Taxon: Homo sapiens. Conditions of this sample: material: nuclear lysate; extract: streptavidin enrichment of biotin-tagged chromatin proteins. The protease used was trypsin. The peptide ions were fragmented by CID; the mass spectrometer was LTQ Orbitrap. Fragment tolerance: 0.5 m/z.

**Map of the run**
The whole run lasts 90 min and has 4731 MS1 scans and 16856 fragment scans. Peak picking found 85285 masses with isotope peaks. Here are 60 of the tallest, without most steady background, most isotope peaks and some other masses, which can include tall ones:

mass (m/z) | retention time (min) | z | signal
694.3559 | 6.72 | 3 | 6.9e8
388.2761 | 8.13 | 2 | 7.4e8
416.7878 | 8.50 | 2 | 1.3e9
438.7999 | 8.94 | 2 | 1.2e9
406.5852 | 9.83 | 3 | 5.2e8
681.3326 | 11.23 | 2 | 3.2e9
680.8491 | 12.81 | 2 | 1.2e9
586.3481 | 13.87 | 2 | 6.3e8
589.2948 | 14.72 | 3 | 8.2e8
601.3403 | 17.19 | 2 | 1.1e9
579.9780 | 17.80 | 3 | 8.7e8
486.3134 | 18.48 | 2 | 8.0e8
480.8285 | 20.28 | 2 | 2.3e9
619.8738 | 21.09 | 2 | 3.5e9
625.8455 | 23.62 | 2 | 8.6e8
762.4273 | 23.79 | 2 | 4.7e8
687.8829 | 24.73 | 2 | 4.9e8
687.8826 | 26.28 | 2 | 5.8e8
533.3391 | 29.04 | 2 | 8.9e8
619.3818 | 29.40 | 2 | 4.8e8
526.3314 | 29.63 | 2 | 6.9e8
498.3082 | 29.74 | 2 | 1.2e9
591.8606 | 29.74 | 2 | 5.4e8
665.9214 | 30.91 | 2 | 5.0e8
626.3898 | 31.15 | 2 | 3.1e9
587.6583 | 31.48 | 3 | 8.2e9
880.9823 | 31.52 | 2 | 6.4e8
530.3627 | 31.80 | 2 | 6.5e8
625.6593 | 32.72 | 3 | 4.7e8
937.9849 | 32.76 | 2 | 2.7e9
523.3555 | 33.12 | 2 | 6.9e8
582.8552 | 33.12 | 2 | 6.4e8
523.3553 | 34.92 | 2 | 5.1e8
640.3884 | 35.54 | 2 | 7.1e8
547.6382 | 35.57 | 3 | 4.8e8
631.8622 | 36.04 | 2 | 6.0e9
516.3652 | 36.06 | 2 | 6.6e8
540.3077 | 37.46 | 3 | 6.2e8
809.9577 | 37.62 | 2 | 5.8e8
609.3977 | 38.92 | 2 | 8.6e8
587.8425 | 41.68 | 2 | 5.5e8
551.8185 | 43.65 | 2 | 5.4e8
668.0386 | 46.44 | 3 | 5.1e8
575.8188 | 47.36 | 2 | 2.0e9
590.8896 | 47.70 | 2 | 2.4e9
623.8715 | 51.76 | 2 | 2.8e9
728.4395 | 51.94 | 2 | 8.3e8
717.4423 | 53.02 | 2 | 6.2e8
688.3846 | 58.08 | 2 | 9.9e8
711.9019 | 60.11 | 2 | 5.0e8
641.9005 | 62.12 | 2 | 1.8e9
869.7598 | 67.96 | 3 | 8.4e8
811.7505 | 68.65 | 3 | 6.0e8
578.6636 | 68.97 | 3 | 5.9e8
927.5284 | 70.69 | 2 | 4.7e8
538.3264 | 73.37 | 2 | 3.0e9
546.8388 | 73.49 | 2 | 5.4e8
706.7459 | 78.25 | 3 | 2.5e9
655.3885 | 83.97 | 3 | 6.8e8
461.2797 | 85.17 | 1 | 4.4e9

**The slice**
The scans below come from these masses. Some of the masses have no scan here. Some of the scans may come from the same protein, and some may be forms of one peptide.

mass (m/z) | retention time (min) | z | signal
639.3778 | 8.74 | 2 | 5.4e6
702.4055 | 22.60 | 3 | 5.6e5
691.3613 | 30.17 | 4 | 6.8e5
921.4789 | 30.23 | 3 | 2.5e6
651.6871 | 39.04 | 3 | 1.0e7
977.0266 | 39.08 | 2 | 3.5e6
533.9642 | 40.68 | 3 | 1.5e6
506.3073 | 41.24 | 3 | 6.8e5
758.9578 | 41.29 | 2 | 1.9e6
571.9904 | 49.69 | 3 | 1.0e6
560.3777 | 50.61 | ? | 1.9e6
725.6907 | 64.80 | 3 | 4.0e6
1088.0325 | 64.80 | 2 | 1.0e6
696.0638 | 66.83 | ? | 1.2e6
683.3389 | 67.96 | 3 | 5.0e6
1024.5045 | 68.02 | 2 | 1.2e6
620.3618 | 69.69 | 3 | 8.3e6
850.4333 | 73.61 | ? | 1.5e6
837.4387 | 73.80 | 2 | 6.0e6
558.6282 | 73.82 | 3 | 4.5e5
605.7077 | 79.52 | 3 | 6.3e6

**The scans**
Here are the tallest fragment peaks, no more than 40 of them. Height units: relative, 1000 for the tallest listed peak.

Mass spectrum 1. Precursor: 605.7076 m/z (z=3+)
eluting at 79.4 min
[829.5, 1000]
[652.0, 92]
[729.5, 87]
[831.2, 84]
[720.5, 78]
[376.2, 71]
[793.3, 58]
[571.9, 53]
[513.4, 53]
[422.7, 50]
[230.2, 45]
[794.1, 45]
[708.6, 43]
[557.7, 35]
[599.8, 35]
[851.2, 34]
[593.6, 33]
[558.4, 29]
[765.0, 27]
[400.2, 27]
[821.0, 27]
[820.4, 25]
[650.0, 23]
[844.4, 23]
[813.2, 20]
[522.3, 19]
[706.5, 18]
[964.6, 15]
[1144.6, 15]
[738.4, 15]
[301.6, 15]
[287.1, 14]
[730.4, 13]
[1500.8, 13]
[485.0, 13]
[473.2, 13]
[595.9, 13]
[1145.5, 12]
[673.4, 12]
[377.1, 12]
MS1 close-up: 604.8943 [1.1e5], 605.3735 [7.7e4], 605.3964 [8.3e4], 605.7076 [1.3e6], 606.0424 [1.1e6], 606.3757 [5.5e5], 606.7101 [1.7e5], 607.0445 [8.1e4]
Ion assignments: -
Top candidate: none found

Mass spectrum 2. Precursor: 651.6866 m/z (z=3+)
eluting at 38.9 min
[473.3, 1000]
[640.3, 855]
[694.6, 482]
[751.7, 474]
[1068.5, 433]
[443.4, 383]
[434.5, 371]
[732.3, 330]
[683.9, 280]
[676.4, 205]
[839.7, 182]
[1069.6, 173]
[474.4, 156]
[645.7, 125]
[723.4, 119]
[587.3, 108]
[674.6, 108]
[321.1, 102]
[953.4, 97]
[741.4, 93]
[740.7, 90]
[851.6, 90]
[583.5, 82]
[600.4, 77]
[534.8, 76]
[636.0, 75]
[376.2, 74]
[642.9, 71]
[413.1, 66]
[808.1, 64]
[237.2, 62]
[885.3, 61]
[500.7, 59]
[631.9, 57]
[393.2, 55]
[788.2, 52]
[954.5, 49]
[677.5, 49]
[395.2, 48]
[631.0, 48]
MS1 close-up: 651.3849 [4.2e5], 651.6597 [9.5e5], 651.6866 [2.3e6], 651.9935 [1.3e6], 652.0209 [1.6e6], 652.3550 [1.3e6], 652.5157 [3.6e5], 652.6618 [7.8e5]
Ion assignments: 376.2 -> y1; 473.3 -> y2; 237.2 -> y2++; 587.3 -> y3; 885.3 -> y6; 443.4 -> y6++; 500.7 -> y7++; 393.2 -> b1; 676.4 -> b4; 953.4 -> b6; 1068.5 -> b7; 534.8 -> b7++; 583.5 -> b8++; 640.3 -> b9++; 683.9 -> b10++; 740.7 -> b11++; 645.7 -> parent-H2O+++; 474.4 -> y2 iso1; 677.5 -> b4 iso1; 954.5 -> b6 iso1; 1069.6 -> b7 iso1
Top candidate: (+229.16)-YLGLYNDPNSNPK(+229.16) [high]

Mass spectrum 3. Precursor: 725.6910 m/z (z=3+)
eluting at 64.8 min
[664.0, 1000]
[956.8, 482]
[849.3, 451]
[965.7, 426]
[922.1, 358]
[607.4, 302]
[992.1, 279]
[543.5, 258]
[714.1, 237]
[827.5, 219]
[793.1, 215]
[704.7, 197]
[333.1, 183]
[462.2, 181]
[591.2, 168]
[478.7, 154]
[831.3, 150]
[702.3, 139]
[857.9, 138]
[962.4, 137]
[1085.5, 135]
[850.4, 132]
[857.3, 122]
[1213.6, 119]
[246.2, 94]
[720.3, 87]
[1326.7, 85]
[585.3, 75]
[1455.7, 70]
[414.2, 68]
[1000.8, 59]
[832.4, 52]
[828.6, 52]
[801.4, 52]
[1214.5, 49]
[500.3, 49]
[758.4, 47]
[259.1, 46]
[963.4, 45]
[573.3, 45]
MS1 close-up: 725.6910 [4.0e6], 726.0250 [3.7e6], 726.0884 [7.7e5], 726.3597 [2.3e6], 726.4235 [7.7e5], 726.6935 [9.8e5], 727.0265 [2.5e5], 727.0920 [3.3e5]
Ion assignments: 246.2 -> y2; 333.1 -> y3; 462.2 -> y4; 591.2 -> y5; 720.3 -> y6; 849.3 -> y7; 962.4 -> y8; 585.3 -> b3; 827.5 -> b5; 414.2 -> b5++; 478.7 -> b6++; 1085.5 -> b7; 543.5 -> b7++; 1213.6 -> b8; 607.4 -> b8++; 1326.7 -> b9; 664.0 -> b9++; 1455.7 -> b10; 793.1 -> b11++; 857.9 -> b12++; 922.1 -> b13++; 965.7 -> b14++; 1000.8 -> b15++; 573.3 -> y5-H2O; 702.3 -> y6-H2O; 831.3 -> y7-H2O; 956.8 -> b14-H2O++; 992.1 -> b15-H2O++; 828.6 -> b5 iso1; 832.4 -> y7-H2O iso1; 850.4 -> y7 iso1; 963.4 -> y8 iso1; 1214.5 -> b8 iso1
Top candidate: (+229.16)-NIQELEEQLEEEESAR [high]

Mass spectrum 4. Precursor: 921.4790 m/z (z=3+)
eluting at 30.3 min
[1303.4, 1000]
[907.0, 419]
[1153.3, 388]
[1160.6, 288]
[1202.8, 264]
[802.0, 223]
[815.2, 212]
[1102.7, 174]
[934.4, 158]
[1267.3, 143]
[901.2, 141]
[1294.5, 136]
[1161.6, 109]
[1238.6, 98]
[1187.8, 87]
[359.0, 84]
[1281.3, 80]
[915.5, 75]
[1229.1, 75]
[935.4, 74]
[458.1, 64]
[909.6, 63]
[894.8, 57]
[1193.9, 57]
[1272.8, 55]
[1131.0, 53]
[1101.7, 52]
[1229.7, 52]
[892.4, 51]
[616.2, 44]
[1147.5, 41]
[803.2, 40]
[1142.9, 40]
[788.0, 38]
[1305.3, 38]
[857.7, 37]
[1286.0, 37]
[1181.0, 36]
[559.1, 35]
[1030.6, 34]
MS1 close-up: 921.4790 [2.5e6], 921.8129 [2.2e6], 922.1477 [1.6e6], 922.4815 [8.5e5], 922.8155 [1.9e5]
Ion assignments: 934.4 -> y9; 1160.6 -> y11; 1030.6 -> y18++; 1102.7 -> y20++; 1153.3 -> y21++; 1202.8 -> y22++; 359.0 -> b1; 458.1 -> b2; 559.1 -> b3; 616.2 -> b4; 1147.5 -> b9; 802.0 -> b12++; 1101.7 -> b18++; 1187.8 -> b20++; 1294.5 -> b22++; 901.2 -> b7-NH3; 1229.1 -> b21-H2O++; 935.4 -> y9 iso1; 1161.6 -> y11 iso1
Top candidate: (+229.16)-EVTGSSQQTLWRPEGTQSTATLR [high]

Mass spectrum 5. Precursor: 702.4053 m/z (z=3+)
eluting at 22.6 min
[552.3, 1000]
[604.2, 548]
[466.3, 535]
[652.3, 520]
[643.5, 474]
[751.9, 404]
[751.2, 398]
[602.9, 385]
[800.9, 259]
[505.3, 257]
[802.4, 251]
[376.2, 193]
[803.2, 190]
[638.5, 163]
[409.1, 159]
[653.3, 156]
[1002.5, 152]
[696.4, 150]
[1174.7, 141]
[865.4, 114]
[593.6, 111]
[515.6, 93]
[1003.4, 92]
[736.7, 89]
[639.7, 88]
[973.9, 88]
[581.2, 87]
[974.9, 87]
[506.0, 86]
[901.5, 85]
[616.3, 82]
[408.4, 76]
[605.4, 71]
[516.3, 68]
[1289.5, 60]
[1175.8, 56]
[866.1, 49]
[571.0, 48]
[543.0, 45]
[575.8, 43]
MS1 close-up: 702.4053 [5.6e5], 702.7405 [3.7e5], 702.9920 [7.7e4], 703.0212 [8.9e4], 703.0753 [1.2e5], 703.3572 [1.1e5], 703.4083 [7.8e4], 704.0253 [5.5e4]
Ion assignments: 376.2 -> y1; 505.3 -> y2; 604.2 -> y3; 802.4 -> y5; 901.5 -> y6; 1002.5 -> y7; 1174.7 -> y9; 1289.5 -> y10; 466.3 -> b4++; 552.3 -> b6++; 602.9 -> b7++; 652.3 -> b8++; 751.2 -> b10++; 800.9 -> b11++; 865.4 -> b12++; 643.5 -> b8-H2O++; 696.4 -> parent-H2O+++; 1003.4 -> y7 iso1; 1175.8 -> y9 iso1
Top candidate: (+229.16)-K(+229.16)NDDGDTVVVVEK(+229.16) [high]

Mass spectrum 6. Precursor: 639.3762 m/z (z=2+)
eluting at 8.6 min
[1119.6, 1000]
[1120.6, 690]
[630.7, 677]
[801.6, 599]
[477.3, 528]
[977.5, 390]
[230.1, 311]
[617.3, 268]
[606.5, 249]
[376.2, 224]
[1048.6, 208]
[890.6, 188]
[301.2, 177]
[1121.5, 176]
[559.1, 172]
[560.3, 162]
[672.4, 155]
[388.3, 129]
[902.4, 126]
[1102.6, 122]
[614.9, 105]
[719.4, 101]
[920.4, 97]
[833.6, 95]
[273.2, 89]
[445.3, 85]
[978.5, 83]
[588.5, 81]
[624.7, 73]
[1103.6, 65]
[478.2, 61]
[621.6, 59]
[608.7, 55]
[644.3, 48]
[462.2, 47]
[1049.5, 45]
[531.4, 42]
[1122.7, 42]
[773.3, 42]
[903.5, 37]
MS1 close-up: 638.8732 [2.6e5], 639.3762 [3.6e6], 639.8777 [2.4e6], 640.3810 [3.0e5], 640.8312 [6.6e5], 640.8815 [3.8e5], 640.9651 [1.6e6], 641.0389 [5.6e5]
Ion assignments: 376.2 -> y1; 477.3 -> y2; 606.5 -> y3; 719.4 -> y4; 833.6 -> y5; 890.6 -> y6; 977.5 -> y7; 301.2 -> b1; 388.3 -> b2; 445.3 -> b3; 559.1 -> b4; 672.4 -> b5; 801.6 -> b6; 902.4 -> b7; 273.2 -> a1; 531.4 -> a4; 644.3 -> a5; 773.3 -> a6; 630.7 -> parent-H2O++; 478.2 -> y2 iso1; 903.5 -> b7 iso1; 978.5 -> y7 iso1
Top candidate: (+229.16)-ASGNLETK(+229.16) [high]

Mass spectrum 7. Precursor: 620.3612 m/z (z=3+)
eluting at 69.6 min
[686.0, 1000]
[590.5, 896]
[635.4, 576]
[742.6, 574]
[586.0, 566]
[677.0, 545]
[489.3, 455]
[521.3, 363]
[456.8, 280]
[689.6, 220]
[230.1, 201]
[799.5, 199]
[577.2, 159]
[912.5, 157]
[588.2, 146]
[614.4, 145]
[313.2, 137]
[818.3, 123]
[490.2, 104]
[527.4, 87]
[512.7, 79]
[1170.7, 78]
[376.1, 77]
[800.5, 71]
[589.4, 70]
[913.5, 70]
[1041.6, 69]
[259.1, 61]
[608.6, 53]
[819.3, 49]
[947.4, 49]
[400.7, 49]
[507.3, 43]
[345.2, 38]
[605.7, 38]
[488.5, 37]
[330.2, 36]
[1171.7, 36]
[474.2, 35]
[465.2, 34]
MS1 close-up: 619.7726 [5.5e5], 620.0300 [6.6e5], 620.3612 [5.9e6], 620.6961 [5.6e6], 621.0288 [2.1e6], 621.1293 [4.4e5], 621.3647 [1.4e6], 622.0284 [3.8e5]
Ion assignments: 376.1 -> y1; 507.3 -> y2; 590.5 -> y3; 689.6 -> y4; 345.2 -> y4++; 818.3 -> y5; 947.4 -> y6; 474.2 -> y6++; 588.2 -> y8++; 527.4 -> b3; 799.5 -> b6; 912.5 -> b7; 456.8 -> b7++; 1041.6 -> b8; 521.3 -> b8++; 1170.7 -> b9; 586.0 -> b9++; 635.4 -> b10++; 677.0 -> b11++; 742.6 -> b12++; 489.3 -> y2-H2O; 465.2 -> y6-H2O++; 577.2 -> b9-H2O++ or b9-NH3++; 490.2 -> y2-H2O iso1; 819.3 -> y5 iso1; 913.5 -> b7 iso1; 1171.7 -> b9 iso1
Top candidate: (+229.16)-LLASANLEEVT(-18.01)MK(+229.16) [fairly high]

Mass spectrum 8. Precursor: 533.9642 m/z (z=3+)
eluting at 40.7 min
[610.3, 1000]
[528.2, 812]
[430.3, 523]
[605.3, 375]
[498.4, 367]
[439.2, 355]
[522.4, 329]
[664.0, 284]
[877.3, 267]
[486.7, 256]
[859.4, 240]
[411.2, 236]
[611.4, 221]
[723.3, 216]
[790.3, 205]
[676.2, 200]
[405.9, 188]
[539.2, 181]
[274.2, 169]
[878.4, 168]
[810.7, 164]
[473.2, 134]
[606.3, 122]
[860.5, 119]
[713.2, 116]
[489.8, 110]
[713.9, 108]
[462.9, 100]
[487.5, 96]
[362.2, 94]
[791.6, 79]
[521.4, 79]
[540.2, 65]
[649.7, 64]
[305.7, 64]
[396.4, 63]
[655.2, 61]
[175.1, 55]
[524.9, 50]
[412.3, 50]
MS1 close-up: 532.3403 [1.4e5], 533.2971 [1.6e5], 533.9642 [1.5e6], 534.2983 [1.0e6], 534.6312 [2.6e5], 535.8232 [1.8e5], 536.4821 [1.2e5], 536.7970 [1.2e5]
Ion assignments: 175.1 -> y1; 274.2 -> y2; 411.2 -> y3; 539.2 -> y4; 610.3 -> y5; 305.7 -> y5++; 723.3 -> y6; 362.2 -> y6++; 405.9 -> y7++; 462.9 -> y8++; 498.4 -> y9++; 605.3 -> b3; 676.2 -> b4; 790.3 -> b5; 877.3 -> b6; 439.2 -> b6++; 664.0 -> b10++; 713.2 -> b11++; 859.4 -> b6-H2O; 430.3 -> b6-H2O++; 486.7 -> b7-H2O++; 522.4 -> b8-H2O++; 528.2 -> parent-H2O+++; 412.3 -> y3 iso1; 540.2 -> y4 iso1; 606.3 -> b3 iso1; 611.4 -> y5 iso1; 860.5 -> b6-H2O iso1; 878.4 -> b6 iso1
Top candidate: (+229.16)-FLDANSLAQHVR [high]

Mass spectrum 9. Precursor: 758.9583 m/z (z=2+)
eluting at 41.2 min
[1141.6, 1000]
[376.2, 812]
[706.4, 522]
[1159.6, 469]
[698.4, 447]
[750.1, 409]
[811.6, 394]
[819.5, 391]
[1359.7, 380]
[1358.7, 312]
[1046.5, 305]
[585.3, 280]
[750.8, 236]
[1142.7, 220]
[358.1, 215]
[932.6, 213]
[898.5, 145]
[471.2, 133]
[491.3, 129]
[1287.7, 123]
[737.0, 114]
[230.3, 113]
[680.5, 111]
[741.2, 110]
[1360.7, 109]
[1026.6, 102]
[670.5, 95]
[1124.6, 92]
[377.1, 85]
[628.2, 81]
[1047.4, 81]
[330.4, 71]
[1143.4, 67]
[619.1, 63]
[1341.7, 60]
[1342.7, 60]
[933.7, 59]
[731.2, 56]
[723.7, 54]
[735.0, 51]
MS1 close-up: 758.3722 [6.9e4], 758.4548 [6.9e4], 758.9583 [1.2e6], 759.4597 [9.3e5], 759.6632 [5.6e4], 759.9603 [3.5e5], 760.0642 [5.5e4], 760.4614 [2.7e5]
Ion assignments: 376.2 -> y1; 491.3 -> y2; 706.4 -> y4; 819.5 -> y5; 932.6 -> y6; 1046.5 -> y7; 1159.6 -> y8; 358.1 -> b1; 471.2 -> b2; 585.3 -> b3; 698.4 -> b4; 811.6 -> b5; 898.5 -> b6; 1026.6 -> b7; 1141.6 -> b8; 680.5 -> b4-H2O; 1124.6 -> b8-NH3; 330.4 -> a1; 670.5 -> a4; 750.1 -> parent-H2O++; 377.1 -> y1 iso1; 933.7 -> y6 iso1; 1047.4 -> y7 iso1
Top candidate: (+229.16)-QLNLLSQDK(+229.16) [high]

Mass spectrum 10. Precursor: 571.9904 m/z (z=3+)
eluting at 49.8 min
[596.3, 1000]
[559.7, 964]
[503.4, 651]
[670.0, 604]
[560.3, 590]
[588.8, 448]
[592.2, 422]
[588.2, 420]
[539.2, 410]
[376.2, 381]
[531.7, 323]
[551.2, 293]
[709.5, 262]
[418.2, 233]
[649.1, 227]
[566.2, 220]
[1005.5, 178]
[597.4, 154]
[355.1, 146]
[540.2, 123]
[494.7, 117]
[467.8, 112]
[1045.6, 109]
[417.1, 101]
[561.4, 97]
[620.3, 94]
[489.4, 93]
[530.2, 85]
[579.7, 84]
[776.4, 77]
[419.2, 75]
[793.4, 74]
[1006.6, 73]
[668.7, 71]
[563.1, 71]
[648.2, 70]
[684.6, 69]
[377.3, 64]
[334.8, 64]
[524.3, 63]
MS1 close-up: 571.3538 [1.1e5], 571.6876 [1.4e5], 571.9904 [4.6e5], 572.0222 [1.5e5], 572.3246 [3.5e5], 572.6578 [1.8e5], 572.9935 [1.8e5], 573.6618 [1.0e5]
Ion assignments: 376.2 -> y1; 539.2 -> y2; 596.3 -> y3; 709.5 -> y4; 355.1 -> y4++; 467.8 -> b6++; 1005.5 -> b7; 503.4 -> b7++; 559.7 -> b8++; 588.8 -> b9++; 670.0 -> b10++; 494.7 -> b7-H2O++ or b7-NH3++; 566.2 -> parent-H2O+++; 377.3 -> y1 iso1; 597.4 -> y3 iso1; 1006.6 -> b7 iso1
Top candidate: (+229.16)-LSQNN(+0.98)FALGYK(+229.16) [low]; or (+229.16)-LSQN(+0.98)NFALGYK(+229.16) [low]

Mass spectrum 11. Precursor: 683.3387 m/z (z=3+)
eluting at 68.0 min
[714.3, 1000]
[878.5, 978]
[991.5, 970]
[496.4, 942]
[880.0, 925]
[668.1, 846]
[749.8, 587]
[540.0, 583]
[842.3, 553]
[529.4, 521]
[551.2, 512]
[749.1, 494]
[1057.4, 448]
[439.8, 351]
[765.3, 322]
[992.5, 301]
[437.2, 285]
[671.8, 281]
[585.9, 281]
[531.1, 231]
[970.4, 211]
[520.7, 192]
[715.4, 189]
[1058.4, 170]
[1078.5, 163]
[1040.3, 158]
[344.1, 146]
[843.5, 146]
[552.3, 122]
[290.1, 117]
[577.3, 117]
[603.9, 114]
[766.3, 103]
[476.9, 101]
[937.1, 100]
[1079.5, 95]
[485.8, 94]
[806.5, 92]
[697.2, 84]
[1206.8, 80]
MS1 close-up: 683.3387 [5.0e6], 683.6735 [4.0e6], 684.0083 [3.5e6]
Ion assignments: 290.1 -> y2; 437.2 -> y3; 551.2 -> y4; 714.3 -> y5; 842.3 -> y6; 970.4 -> y7; 485.8 -> y7++; 1057.4 -> y8; 529.4 -> y8++; 585.9 -> y9++; 765.3 -> b4; 878.5 -> b5; 439.8 -> b5++; 991.5 -> b6; 496.4 -> b6++; 1078.5 -> b7; 540.0 -> b7++; 1206.8 -> b8; 603.9 -> b8++; 668.1 -> b9++; 749.8 -> b10++; 806.5 -> b11++; 880.0 -> b12++; 697.2 -> y5-NH3; 520.7 -> y8-NH3++ or y8-H2O++; 552.3 -> y4 iso1; 715.4 -> y5 iso1; 766.3 -> b4 iso1; 843.5 -> y6 iso1; 992.5 -> b6 iso1; 1058.4 -> y8 iso1; 1079.5 -> b7 iso1
Top candidate: (+229.16)-YWGEIISQQYNFDR [high]

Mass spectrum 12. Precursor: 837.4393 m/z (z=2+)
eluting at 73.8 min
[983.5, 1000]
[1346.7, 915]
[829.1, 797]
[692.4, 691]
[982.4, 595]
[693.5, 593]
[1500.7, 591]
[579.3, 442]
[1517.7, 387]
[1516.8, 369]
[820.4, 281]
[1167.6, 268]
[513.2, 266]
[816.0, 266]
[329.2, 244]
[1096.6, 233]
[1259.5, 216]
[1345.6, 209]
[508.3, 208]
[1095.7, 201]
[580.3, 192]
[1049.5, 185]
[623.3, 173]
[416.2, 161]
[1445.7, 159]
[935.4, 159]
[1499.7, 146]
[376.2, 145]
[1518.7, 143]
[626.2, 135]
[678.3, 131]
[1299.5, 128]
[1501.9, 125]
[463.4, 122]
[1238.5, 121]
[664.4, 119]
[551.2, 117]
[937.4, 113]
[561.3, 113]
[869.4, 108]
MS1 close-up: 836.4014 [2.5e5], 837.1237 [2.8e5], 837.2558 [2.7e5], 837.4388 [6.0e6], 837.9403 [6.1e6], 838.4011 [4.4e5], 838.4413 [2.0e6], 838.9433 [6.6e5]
Ion assignments: 508.3 -> y4; 982.4 -> y8; 1095.7 -> y9; 1345.6 -> y11; 329.2 -> b1; 416.2 -> b2; 579.3 -> b3; 692.4 -> b4; 1499.7 -> b11; 561.3 -> b3-H2O; 664.4 -> a4; 580.3 -> b3 iso1
Top candidate: (+229.16)-VSYLPFTEAFDR [high]

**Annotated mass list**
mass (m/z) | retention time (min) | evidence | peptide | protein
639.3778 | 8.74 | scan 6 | (+229.16)-ASGNLETK(+229.16) | VDAC3
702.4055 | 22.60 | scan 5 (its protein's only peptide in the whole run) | (+229.16)-K(+229.16)NDDGDTVVVVEK(+229.16) | STX2 (rests on one peptide)
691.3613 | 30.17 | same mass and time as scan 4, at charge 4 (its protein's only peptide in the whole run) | (+229.16)-EVTGSSQQTLWRPEGTQSTATLR | TMC6 (rests on one peptide)
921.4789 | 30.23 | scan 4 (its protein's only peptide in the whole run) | (+229.16)-EVTGSSQQTLWRPEGTQSTATLR | TMC6 (rests on one peptide)
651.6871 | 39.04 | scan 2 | (+229.16)-YLGLYNDPNSNPK(+229.16) | SLC25A12
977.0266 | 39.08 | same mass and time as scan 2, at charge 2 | (+229.16)-YLGLYNDPNSNPK(+229.16) | SLC25A12
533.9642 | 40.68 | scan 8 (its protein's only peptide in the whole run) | (+229.16)-FLDANSLAQHVR | ZBTB17 (rests on one peptide)
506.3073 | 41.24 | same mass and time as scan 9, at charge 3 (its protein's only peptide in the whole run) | (+229.16)-QLNLLSQDK(+229.16) | EIF2AK1 (rests on one peptide)
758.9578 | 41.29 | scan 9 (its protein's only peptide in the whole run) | (+229.16)-QLNLLSQDK(+229.16) | EIF2AK1 (rests on one peptide)
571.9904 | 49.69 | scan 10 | (+229.16)-LSQNN(+0.98)FALGYK(+229.16) (site uncertain) | VDAC3
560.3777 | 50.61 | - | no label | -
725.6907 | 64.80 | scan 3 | (+229.16)-NIQELEEQLEEEESAR | MYH9
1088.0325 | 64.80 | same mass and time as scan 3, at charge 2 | (+229.16)-NIQELEEQLEEEESAR | MYH9
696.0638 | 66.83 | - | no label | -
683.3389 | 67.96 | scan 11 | (+229.16)-YWGEIISQQYNFDR | IDE
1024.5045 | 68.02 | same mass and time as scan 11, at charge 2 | (+229.16)-YWGEIISQQYNFDR | IDE
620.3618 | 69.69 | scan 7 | (+229.16)-LLASANLEEVT(-18.01)MK(+229.16) | DEK
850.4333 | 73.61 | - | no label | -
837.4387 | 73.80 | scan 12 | (+229.16)-VSYLPFTEAFDR | SELENON
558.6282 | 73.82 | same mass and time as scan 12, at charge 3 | (+229.16)-VSYLPFTEAFDR | SELENON
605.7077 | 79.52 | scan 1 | no label | -

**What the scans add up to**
- Scans 6 and 10: 2 peptides of Non-selective voltage-gated ion channel VDAC3 (VDAC3, Q9Y277). These scans cover residues 54-61 and 164-174 of its 283 residues.